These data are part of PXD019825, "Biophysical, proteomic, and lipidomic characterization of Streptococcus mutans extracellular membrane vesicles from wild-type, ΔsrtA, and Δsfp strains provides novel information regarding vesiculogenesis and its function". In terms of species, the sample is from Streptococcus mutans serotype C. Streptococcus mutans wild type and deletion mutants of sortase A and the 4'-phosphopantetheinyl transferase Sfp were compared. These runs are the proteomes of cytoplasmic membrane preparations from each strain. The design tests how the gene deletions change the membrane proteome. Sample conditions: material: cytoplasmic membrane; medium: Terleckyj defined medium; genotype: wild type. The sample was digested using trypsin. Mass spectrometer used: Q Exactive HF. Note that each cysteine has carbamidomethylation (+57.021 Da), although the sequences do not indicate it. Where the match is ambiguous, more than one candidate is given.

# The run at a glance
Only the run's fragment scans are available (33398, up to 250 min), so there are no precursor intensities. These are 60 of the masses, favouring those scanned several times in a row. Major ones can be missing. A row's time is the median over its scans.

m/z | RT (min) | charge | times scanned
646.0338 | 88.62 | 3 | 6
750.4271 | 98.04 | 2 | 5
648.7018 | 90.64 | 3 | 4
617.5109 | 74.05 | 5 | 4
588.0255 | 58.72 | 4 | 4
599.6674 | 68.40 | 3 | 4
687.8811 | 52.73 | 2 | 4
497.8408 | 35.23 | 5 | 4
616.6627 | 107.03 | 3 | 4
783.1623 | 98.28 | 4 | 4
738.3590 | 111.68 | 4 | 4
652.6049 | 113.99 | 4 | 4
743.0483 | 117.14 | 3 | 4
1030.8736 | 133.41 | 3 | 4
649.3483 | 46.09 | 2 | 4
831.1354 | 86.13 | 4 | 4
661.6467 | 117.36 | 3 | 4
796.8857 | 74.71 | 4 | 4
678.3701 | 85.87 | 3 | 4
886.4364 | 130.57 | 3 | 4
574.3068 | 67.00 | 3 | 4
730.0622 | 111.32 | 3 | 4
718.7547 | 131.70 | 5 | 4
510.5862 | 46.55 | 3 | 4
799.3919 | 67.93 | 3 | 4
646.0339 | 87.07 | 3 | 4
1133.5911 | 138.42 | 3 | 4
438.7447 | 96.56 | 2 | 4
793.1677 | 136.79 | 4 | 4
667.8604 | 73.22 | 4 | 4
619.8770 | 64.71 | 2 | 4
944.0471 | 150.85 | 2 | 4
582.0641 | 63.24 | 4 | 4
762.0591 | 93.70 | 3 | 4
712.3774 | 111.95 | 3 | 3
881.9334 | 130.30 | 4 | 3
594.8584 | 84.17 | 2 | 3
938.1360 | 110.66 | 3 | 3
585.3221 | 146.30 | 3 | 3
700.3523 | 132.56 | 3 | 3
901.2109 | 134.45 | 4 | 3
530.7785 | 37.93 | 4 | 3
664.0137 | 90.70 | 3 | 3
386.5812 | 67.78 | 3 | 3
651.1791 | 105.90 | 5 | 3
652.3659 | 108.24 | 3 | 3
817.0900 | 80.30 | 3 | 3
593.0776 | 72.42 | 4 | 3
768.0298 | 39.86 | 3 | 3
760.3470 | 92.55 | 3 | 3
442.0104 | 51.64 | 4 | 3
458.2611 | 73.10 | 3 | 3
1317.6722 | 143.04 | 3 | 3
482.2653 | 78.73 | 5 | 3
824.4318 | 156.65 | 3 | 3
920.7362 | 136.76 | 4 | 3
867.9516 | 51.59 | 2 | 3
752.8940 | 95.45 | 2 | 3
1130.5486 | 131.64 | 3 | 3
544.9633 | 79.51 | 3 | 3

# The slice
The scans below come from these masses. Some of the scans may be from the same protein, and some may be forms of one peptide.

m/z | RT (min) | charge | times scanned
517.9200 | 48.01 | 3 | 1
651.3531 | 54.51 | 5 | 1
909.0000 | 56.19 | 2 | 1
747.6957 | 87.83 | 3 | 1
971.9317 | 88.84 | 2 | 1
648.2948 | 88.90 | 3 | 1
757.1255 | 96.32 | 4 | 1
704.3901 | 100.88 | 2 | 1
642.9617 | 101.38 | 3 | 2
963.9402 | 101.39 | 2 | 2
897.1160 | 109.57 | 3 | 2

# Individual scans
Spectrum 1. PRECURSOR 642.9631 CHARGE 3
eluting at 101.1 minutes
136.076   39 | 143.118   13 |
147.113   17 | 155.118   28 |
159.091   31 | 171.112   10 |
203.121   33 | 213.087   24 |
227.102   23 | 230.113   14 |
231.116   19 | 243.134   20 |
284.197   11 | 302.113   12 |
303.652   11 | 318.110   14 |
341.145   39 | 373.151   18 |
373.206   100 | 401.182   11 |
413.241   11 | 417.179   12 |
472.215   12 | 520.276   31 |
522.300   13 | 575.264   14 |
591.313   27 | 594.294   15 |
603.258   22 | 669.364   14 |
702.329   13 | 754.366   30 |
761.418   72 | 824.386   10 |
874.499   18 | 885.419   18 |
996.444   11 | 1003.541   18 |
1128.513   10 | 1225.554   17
Putative peptide: VMADWVPDQMYAFPEK [firm, 99%]
Fragment ions:
136.076   39 (imm Y) | 143.118   13 (unknown) |
147.113   17 (y1) | 155.118   28 (unknown) |
159.091   31 (imm W) | 171.112   10 (unknown) |
203.121   33 (a2) | 213.087   24 (int(PD)) |
227.102   23 (int(PE)) | 230.113   14 (unknown) |
231.116   19 (b2) | 243.134   20 (unknown) |
284.197   11 (unknown) | 302.113   12 (int(DW)) |
303.652   11 (unknown) | 318.110   14 (int(MAD)) |
341.145   39 (int(PDQ)) | 373.151   18 (int(ADW)) |
373.206   100 (y3) | 401.182   11 (int(DWV)) |
413.241   11 (unknown) | 417.179   12 (b4) |
472.215   12 (int(ADWV)) | 520.276   31 (y4) |
522.300   13 (unknown) | 575.264   14 (a5) |
591.313   27 (y5) | 594.294   15 (unknown) |
603.258   22 (b5) | 669.364   14 (unknown) |
702.329   13 (b6) | 754.366   30 (y6) |
761.418   72 (unknown) | 824.386   10 (unknown) |
874.499   18 (unknown) | 885.419   18 (y7) |
996.444   11 (y8-NH3) | 1003.541   18 (unknown) |
1128.513   10 (y9) | 1225.554   17 (y10)

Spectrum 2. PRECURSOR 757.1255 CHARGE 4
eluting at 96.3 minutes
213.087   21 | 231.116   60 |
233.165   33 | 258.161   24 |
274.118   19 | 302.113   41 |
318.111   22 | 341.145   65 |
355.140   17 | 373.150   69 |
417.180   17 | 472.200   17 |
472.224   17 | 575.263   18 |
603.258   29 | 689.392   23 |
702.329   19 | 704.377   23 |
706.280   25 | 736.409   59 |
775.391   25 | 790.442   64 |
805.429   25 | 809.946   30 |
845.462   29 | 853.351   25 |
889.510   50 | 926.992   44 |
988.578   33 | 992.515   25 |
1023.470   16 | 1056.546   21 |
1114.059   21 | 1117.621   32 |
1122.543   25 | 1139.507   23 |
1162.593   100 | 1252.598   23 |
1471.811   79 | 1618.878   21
Compared with scan 1, this peptide measures about 1098.61 Da heavier. Shared peaks include that scan's b2, b4, b5 and b6. Shifted by that mass: that scan's y3 to 1471.811 (y13 here), y4 to 1618.878 (y14 here).
Putative peptide: VMADWVPDQMYAFPEKEVVTATRVDK [firm, 99%]
Fragment ions:
213.087   21 (int(PD)) | 231.116   60 (b2) |
233.165   33 (unknown) | 258.161   24 (unknown) |
274.118   19 (int(DW-CO)) | 302.113   41 (int(DW)) |
318.111   22 (int(MAD)) | 341.145   65 (int(PDQ)) |
355.140   17 (unknown) | 373.150   69 (int(ADW)) |
417.180   17 (b4) | 472.200   17 (unknown) |
472.224   17 (unknown) | 575.263   18 (a5) |
603.258   29 (b5) | 689.392   23 (y6) |
702.329   19 (b6) | 704.377   23 (unknown) |
706.280   25 (unknown) | 736.409   59 (y13²⁺) |
775.391   25 (y20³⁺) | 790.442   64 (y7) |
805.429   25 (unknown) | 809.946   30 (y14²⁺) |
845.462   29 (y15²⁺) | 853.351   25 (unknown) |
889.510   50 (y8) | 926.992   44 (y16²⁺) |
988.578   33 (y9) | 992.515   25 (y17²⁺) |
1023.470   16 (unknown) | 1056.546   21 (y18²⁺) |
1114.059   21 (y19²⁺) | 1117.621   32 (y10) |
1122.543   25 (unknown) | 1139.507   23 (unknown) |
1162.593   100 (y20²⁺) | 1252.598   23 (unknown) |
1471.811   79 (y13) | 1618.878   21 (y14)

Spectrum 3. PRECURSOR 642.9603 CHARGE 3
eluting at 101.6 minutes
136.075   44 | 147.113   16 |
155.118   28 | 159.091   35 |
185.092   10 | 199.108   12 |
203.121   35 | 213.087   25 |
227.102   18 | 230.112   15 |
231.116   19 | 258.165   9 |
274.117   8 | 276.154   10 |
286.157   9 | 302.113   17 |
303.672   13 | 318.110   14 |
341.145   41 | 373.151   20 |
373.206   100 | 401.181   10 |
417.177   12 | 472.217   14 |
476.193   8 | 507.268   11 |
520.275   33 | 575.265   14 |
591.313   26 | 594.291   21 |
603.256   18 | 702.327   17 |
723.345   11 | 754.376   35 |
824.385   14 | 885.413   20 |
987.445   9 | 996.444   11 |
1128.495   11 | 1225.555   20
The same precursor as scan 1. Shared peaks include that scan's y1, y3, y4, y5, y6, y7, y9 and y10.
Putative peptide: VMADWVPDQMYAFPEK [good, 90%]
Fragment ions:
136.075   44 (imm Y) | 147.113   16 (y1) |
155.118   28 (unknown) | 159.091   35 (imm W) |
185.092   10 (int(PD-CO)) | 199.108   12 (int(PE-CO)) |
203.121   35 (a2) | 213.087   25 (int(PD)) |
227.102   18 (int(PE)) | 230.112   15 (unknown) |
231.116   19 (b2) | 258.165   9 (unknown) |
274.117   8 (int(DW-CO)) | 276.154   10 (y2) |
286.157   9 (int(WV)) | 302.113   17 (int(DW)) |
303.672   13 (unknown) | 318.110   14 (int(MAD)) |
341.145   41 (int(PDQ)) | 373.151   20 (int(ADW)) |
373.206   100 (y3) | 401.181   10 (int(DWV)) |
417.177   12 (b4) | 472.217   14 (int(ADWV)) |
476.193   8 (unknown) | 507.268   11 (unknown) |
520.275   33 (y4) | 575.265   14 (a5) |
591.313   26 (y5) | 594.291   21 (unknown) |
603.256   18 (b5) | 702.327   17 (b6) |
723.345   11 (unknown) | 754.376   35 (y6) |
824.385   14 (unknown) | 885.413   20 (y7) |
987.445   9 (unknown) | 996.444   11 (y8-NH3) |
1128.495   11 (y9) | 1225.555   20 (y10)

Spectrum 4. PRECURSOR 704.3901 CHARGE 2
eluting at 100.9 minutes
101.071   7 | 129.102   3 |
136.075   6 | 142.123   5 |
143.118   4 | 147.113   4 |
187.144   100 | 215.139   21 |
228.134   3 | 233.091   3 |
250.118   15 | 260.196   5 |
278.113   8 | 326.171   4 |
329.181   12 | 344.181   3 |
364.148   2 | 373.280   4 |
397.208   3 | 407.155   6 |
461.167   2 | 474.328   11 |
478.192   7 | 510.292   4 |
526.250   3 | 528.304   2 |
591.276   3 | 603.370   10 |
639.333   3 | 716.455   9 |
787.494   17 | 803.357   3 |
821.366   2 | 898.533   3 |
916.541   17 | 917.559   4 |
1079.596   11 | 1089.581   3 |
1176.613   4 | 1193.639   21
Putative peptide: TINYEAIETLLK [firm, 99%]
Fragment ions:
101.071   7 (unknown) | 129.102   3 (y1-H2O) |
136.075   6 (imm Y) | 142.123   5 (unknown) |
143.118   4 (unknown) | 147.113   4 (y1) |
187.144   100 (a2) | 215.139   21 (b2) |
228.134   3 (int(IN)) | 233.091   3 (unknown) |
250.118   15 (int(NY-CO)) | 260.196   5 (y2) |
278.113   8 (int(NY)) | 326.171   4 (int(IET-H2O)) |
329.181   12 (b3) | 344.181   3 (int(IET)) |
364.148   2 (int(YEA)) | 373.280   4 (y3) |
397.208   3 (unknown) | 407.155   6 (int(NYE)) |
461.167   2 (unknown) | 474.328   11 (y4) |
478.192   7 (int(NYEA)) | 510.292   4 (unknown) |
526.250   3 (unknown) | 528.304   2 (unknown) |
591.276   3 (unknown) | 603.370   10 (y5) |
639.333   3 (unknown) | 716.455   9 (y6) |
787.494   17 (y7) | 803.357   3 (unknown) |
821.366   2 (unknown) | 898.533   3 (unknown) |
916.541   17 (y8) | 917.559   4 (unknown) |
1079.596   11 (y9) | 1089.581   3 (unknown) |
1176.613   4 (y10-NH3) | 1193.639   21 (y10)

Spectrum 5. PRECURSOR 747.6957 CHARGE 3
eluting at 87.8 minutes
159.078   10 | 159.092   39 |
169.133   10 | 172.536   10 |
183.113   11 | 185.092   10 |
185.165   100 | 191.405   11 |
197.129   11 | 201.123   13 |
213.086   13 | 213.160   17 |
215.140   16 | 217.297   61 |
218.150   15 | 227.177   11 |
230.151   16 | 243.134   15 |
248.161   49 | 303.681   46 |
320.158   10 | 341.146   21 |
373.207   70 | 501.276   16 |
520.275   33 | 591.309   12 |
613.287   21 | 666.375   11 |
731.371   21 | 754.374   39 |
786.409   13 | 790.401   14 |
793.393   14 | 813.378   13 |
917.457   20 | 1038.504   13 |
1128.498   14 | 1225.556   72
Relative to scan 1, the neutral mass is about 314.20 Da heavier. The peaks in common include scan 1's y3, y4, y5, y6, y9 and y10. Moved by the same mass: scan 1's b4 to 731.371 (b7 here), b5 to 917.457 (b8 here).
Putative peptide: GIKVM[Oxidation]ADWVPDQMYAFPEK [firm, 99%]
Fragment ions:
159.078   10 (unknown) | 159.092   39 (imm W) |
169.133   10 (unknown) | 172.536   10 (unknown) |
183.113   11 (unknown) | 185.092   10 (unknown) |
185.165   100 (unknown) | 191.405   11 (unknown) |
197.129   11 (unknown) | 201.123   13 (unknown) |
213.086   13 (unknown) | 213.160   17 (unknown) |
215.140   16 (unknown) | 217.297   61 (unknown) |
218.150   15 (unknown) | 227.177   11 (unknown) |
230.151   16 (unknown) | 243.134   15 (unknown) |
248.161   49 (unknown) | 303.681   46 (unknown) |
320.158   10 (unknown) | 341.146   21 (int(PDQ)) |
373.207   70 (y3) | 501.276   16 (unknown) |
520.275   33 (y4) | 591.309   12 (y5) |
613.287   21 (y10²⁺) | 666.375   11 (unknown) |
731.371   21 (b7) | 754.374   39 (y6) |
786.409   13 (unknown) | 790.401   14 (unknown) |
793.393   14 (unknown) | 813.378   13 (y13²⁺) |
917.457   20 (b8) | 1038.504   13 (unknown) |
1128.498   14 (y9) | 1225.556   72 (y10)

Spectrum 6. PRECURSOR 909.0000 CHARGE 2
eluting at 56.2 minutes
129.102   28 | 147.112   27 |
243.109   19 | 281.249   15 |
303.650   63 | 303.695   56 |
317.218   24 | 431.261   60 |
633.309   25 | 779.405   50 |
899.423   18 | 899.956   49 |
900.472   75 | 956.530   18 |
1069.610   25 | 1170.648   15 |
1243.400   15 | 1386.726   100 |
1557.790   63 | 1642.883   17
Putative peptide: NQAYRPLLLTTDNGIK [firm, 99%]
Fragment ions:
129.102   28 (y1-H2O) | 147.112   27 (y1) |
243.109   19 (b2) | 281.249   15 (unknown) |
303.650   63 (unknown) | 303.695   56 (unknown) |
317.218   24 (y3) | 431.261   60 (y4) |
633.309   25 (b5) | 779.405   50 (b14²⁺) |
899.423   18 (unknown) | 899.956   49 (unknown) |
900.472   75 (unknown) | 956.530   18 (b8) |
1069.610   25 (b9) | 1170.648   15 (unknown) |
1243.400   15 (unknown) | 1386.726   100 (b12) |
1557.790   63 (b14) | 1642.883   17 (unknown)

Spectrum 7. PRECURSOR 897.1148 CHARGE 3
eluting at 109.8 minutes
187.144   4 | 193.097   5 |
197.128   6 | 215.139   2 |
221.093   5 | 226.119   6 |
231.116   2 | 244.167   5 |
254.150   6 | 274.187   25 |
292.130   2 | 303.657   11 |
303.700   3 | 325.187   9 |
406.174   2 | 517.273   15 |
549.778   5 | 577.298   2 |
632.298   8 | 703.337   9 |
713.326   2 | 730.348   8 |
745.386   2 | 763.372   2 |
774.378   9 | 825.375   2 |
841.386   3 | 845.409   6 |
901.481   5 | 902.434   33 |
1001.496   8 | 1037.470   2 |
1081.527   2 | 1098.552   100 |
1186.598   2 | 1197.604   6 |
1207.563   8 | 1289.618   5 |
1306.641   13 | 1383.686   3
Putative peptide: GYANPQVSGYLGVWVPVGAAADQDVR [firm, 99%]
Fragment ions:
187.144   4 (unknown) | 193.097   5 (a2) |
197.128   6 (int(VP)) | 215.139   2 (unknown) |
221.093   5 (b2) | 226.119   6 (int(PQ)) |
231.116   2 (unknown) | 244.167   5 (unknown) |
254.150   6 (int(PVG)) | 274.187   25 (y2) |
292.130   2 (b3) | 303.657   11 (unknown) |
303.700   3 (unknown) | 325.187   9 (int(PQV)) |
406.174   2 (b4) | 517.273   15 (y4) |
549.778   5 (y11²⁺) | 577.298   2 (unknown) |
632.298   8 (y5) | 703.337   9 (y6) |
713.326   2 (b7-NH3) | 730.348   8 (b7) |
745.386   2 (unknown) | 763.372   2 (unknown) |
774.378   9 (y7) | 825.375   2 (unknown) |
841.386   3 (unknown) | 845.409   6 (y8) |
901.481   5 (unknown) | 902.434   33 (y9) |
1001.496   8 (y10) | 1037.470   2 (b10) |
1081.527   2 (y11-NH3) | 1098.552   100 (y11) |
1186.598   2 (unknown) | 1197.604   6 (y12) |
1207.563   8 (b12) | 1289.618   5 (b13-NH3) |
1306.641   13 (b13) | 1383.686   3 (y13)

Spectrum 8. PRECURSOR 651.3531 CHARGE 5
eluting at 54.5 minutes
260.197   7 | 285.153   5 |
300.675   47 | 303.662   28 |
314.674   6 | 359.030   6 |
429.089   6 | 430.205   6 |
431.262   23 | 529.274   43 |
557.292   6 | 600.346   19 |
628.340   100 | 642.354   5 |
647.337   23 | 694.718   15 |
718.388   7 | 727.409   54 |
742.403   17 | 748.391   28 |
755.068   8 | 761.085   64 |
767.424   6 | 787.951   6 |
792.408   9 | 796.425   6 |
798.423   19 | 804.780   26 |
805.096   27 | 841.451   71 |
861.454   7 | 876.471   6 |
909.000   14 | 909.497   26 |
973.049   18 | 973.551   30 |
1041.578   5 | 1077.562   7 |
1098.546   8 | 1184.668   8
Putative peptide: ASDRVVVNMGAAHKNQAYRPLLLTTDNGIK [firm, 99%]
Fragment ions:
260.197   7 (y2) | 285.153   5 (unknown) |
300.675   47 (unknown) | 303.662   28 (unknown) |
314.674   6 (b6²⁺) | 359.030   6 (unknown) |
429.089   6 (unknown) | 430.205   6 (b4) |
431.262   23 (y4) | 529.274   43 (b5) |
557.292   6 (unknown) | 600.346   19 (a6) |
628.340   100 (b6) | 642.354   5 (unknown) |
647.337   23 (y6) | 694.718   15 (y18³⁺) |
718.388   7 (unknown) | 727.409   54 (b7) |
742.403   17 (unknown) | 748.391   28 (y7) |
755.068   8 (unknown) | 761.085   64 (y21³⁺) |
767.424   6 (unknown) | 787.951   6 (y14²⁺) |
792.408   9 (unknown) | 796.425   6 (unknown) |
798.423   19 (unknown) | 804.780   26 (unknown) |
805.096   27 (unknown) | 841.451   71 (b8) |
861.454   7 (unknown) | 876.471   6 (unknown) |
909.000   14 (y16²⁺) | 909.497   26 (y16²⁺ isotope) |
973.049   18 (y17²⁺) | 973.551   30 (y17²⁺ isotope) |
1041.578   5 (y18²⁺) | 1077.562   7 (unknown) |
1098.546   8 (unknown) | 1184.668   8 (unknown)

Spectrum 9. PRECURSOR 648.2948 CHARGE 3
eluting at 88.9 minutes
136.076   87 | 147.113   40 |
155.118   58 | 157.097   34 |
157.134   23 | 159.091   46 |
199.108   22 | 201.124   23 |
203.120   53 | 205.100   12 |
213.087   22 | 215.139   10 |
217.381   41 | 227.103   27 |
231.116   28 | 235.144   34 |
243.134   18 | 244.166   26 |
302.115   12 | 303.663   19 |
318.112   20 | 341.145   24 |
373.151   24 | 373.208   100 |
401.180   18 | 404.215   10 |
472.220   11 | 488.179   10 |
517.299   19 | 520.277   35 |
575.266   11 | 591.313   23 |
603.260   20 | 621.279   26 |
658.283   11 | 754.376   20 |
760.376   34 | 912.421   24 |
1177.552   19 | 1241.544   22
Against scan 1, the neutral mass is about 16.00 Da heavier. Shared peaks include scan 1's b2, b5, y1, y3, y4, y5 and y6. Moved by the same mass: that scan's y10 to 1241.544.
Putative peptide: VMADWVPDQM[Oxidation]YAFPEK [firm, 99%]
Fragment ions:
136.076   87 (imm Y) | 147.113   40 (y1) |
155.118   58 (unknown) | 157.097   34 (unknown) |
157.134   23 (unknown) | 159.091   46 (imm W) |
199.108   22 (int(PE-CO)) | 201.124   23 (unknown) |
203.120   53 (a2) | 205.100   12 (unknown) |
213.087   22 (int(PD)) | 215.139   10 (unknown) |
217.381   41 (unknown) | 227.103   27 (int(PE)) |
231.116   28 (b2) | 235.144   34 (unknown) |
243.134   18 (unknown) | 244.166   26 (unknown) |
302.115   12 (int(DW)) | 303.663   19 (unknown) |
318.112   20 (int(MAD)) | 341.145   24 (int(PDQ)) |
373.151   24 (int(ADW)) | 373.208   100 (y3) |
401.180   18 (int(DWV)) | 404.215   10 (unknown) |
472.220   11 (int(ADWV)) | 488.179   10 (int(PDQM[Oxidation])) |
517.299   19 (unknown) | 520.277   35 (y4) |
575.266   11 (a5) | 591.313   23 (y5) |
603.260   20 (b5) | 621.279   26 (y10²⁺) |
658.283   11 (unknown) | 754.376   20 (y6) |
760.376   34 (unknown) | 912.421   24 (unknown) |
1177.552   19 (y10-CH4SO) | 1241.544   22 (y10)

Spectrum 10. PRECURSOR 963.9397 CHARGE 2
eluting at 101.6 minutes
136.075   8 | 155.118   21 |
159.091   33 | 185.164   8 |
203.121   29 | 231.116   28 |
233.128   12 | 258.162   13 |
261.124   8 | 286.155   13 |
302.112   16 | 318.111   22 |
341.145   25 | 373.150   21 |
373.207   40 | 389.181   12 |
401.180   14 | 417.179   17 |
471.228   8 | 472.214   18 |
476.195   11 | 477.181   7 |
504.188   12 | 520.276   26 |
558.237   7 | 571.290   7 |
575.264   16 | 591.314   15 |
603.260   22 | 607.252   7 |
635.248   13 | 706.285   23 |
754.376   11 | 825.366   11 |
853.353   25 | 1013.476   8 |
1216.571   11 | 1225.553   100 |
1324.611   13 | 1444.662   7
The same neutral mass as scan 1, in a different charge state. Recurring here: that scan's b2, b4, b5, y3, y4, y5, y6 and y10.
Putative peptide: VMADWVPDQMYAFPEK [firm, 99%]
Fragment ions:
136.075   8 (imm Y) | 155.118   21 (unknown) |
159.091   33 (imm W) | 185.164   8 (unknown) |
203.121   29 (a2) | 231.116   28 (b2) |
233.128   12 (unknown) | 258.162   13 (int(WV-CO)) |
261.124   8 (unknown) | 286.155   13 (int(WV)) |
302.112   16 (int(DW)) | 318.111   22 (int(MAD)) |
341.145   25 (int(PDQ)) | 373.150   21 (int(ADW)) |
373.207   40 (y3) | 389.181   12 (a4) |
401.180   14 (int(DWV)) | 417.179   17 (b4) |
471.228   8 (unknown) | 472.214   18 (unknown) |
476.195   11 (unknown) | 477.181   7 (unknown) |
504.188   12 (int(MADW)) | 520.276   26 (y4) |
558.237   7 (unknown) | 571.290   7 (unknown) |
575.264   16 (a5) | 591.314   15 (y5) |
603.260   22 (b5) | 607.252   7 (unknown) |
635.248   13 (int(PDQMY)) | 706.285   23 (int(PDQMYA)) |
754.376   11 (y6) | 825.366   11 (unknown) |
853.353   25 (unknown) | 1013.476   8 (y8) |
1216.571   11 (unknown) | 1225.553   100 (y10) |
1324.611   13 (y11) | 1444.662   7 (unknown)

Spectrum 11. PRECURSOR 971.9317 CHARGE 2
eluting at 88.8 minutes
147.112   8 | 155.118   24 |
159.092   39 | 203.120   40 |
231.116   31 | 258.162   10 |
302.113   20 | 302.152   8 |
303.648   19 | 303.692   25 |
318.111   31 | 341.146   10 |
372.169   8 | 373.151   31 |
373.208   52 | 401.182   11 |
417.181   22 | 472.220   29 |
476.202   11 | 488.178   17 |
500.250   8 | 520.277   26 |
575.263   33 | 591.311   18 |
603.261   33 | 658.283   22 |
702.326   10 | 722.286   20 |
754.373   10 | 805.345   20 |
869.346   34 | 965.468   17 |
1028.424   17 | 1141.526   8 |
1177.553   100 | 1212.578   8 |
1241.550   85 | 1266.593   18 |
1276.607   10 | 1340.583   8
Same neutral mass as scan 9, at another charge and at about the same time. The peaks in common include scan 9's b2, b5, y1, y3, y4, y5, y6 and y10.
Putative peptide: VMADWVPDQM[Oxidation]YAFPEK [good, 90%]
Fragment ions:
147.112   8 (y1) | 155.118   24 (unknown) |
159.092   39 (imm W) | 203.120   40 (a2) |
231.116   31 (b2) | 258.162   10 (unknown) |
302.113   20 (int(DW)) | 302.152   8 (b3) |
303.648   19 (unknown) | 303.692   25 (unknown) |
318.111   31 (int(MAD)) | 341.146   10 (int(PDQ)) |
372.169   8 (unknown) | 373.151   31 (int(ADW)) |
373.208   52 (y3) | 401.182   11 (int(DWV)) |
417.181   22 (b4) | 472.220   29 (int(ADWV)) |
476.202   11 (unknown) | 488.178   17 (int(PDQM[Oxidation])) |
500.250   8 (unknown) | 520.277   26 (y4) |
575.263   33 (a5) | 591.311   18 (y5) |
603.261   33 (b5) | 658.283   22 (unknown) |
702.326   10 (b6) | 722.286   20 (unknown) |
754.373   10 (y6) | 805.345   20 (unknown) |
869.346   34 (unknown) | 965.468   17 (y8-CH4SO) |
1028.424   17 (unknown) | 1141.526   8 (unknown) |
1177.553   100 (y10-CH4SO) | 1212.578   8 (unknown) |
1241.550   85 (y10) | 1266.593   18 (unknown) |
1276.607   10 (unknown) | 1340.583   8 (unknown)

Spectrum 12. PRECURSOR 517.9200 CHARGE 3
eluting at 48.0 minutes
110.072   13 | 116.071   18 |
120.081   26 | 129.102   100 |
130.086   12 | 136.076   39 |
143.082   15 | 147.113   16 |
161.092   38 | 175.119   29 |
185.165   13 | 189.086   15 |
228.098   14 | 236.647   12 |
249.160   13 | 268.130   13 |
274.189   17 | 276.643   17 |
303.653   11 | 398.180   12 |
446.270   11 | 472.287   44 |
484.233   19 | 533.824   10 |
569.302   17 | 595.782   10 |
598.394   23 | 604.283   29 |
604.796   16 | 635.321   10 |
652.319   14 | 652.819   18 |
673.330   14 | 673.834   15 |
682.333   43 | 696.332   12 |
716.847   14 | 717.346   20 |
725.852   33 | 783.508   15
Putative peptide: TSGVAVIEGNNPSLR plus a calcium ion in place of two protons (+37.947 Da), site not determined [tentative, 40%]
Fragment ions:
110.072   13 (unknown) | 116.071   18 (unknown) |
120.081   26 (unknown) | 129.102   100 (unknown) |
130.086   12 (unknown) | 136.076   39 (unknown) |
143.082   15 (unknown) | 147.113   16 (unknown) |
161.092   38 (a2) | 175.119   29 (y1) |
185.165   13 (unknown) | 189.086   15 (b2) |
228.098   14 (b3-H2O) | 236.647   12 (y4²⁺) |
249.160   13 (unknown) | 268.130   13 (unknown) |
274.189   17 (unknown) | 276.643   17 (unknown) |
303.653   11 (unknown) | 398.180   12 (unknown) |
446.270   11 (unknown) | 472.287   44 (y4) |
484.233   19 (y14³⁺) | 533.824   10 (unknown) |
569.302   17 (y5-NH3) | 595.782   10 (y11-NH3²⁺) |
598.394   23 (unknown) | 604.283   29 (y11²⁺) |
604.796   16 (unknown) | 635.321   10 (unknown) |
652.319   14 (unknown) | 652.819   18 (unknown) |
673.330   14 (y13-H2O²⁺) | 673.834   15 (y13-H2O²⁺ isotope) |
682.333   43 (y13²⁺) | 696.332   12 (unknown) |
716.847   14 (y14-H2O²⁺) | 717.346   20 (y14-H2O²⁺ isotope) |
725.852   33 (y14²⁺) | 783.508   15 (unknown)

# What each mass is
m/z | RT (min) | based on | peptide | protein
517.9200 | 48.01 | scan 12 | TSGVAVIEGNNPSLR plus a calcium ion in place of two protons (+37.947 Da), site not determined (only a guess) | gtfB (or a close relative), if the peptide is right
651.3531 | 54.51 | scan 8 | ASDRVVVNMGAAHKNQAYRPLLLTTDNGIK | gtfB (or a close relative)
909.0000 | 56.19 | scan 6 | NQAYRPLLLTTDNGIK | gtfB (or a close relative)
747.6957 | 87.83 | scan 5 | GIKVM[Oxidation]ADWVPDQMYAFPEK | gtfB
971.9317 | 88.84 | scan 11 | VMADWVPDQM[Oxidation]YAFPEK | gtfB
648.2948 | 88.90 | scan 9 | VMADWVPDQM[Oxidation]YAFPEK | gtfB
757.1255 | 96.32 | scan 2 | VMADWVPDQMYAFPEKEVVTATRVDK | gtfB
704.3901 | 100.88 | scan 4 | TINYEAIETLLK | gtfB (or a close relative)
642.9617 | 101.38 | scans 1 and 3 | VMADWVPDQMYAFPEK | gtfB
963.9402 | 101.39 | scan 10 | VMADWVPDQMYAFPEK | gtfB
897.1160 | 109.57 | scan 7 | GYANPQVSGYLGVWVPVGAAADQDVR | gtfB (or a close relative)

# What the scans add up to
- Scans 1, 2, 3, 4, 5, 6, 7, 8, 9, 10 and 11: 7 peptides of Glucosyltransferase-I (gtfB, P08987). These scans cover residues 648-659, 721-750, 780-805 and 923-951 of its 1476 residues. 4 of the peptides could also come from a close relative. Scan 12 may belong here too.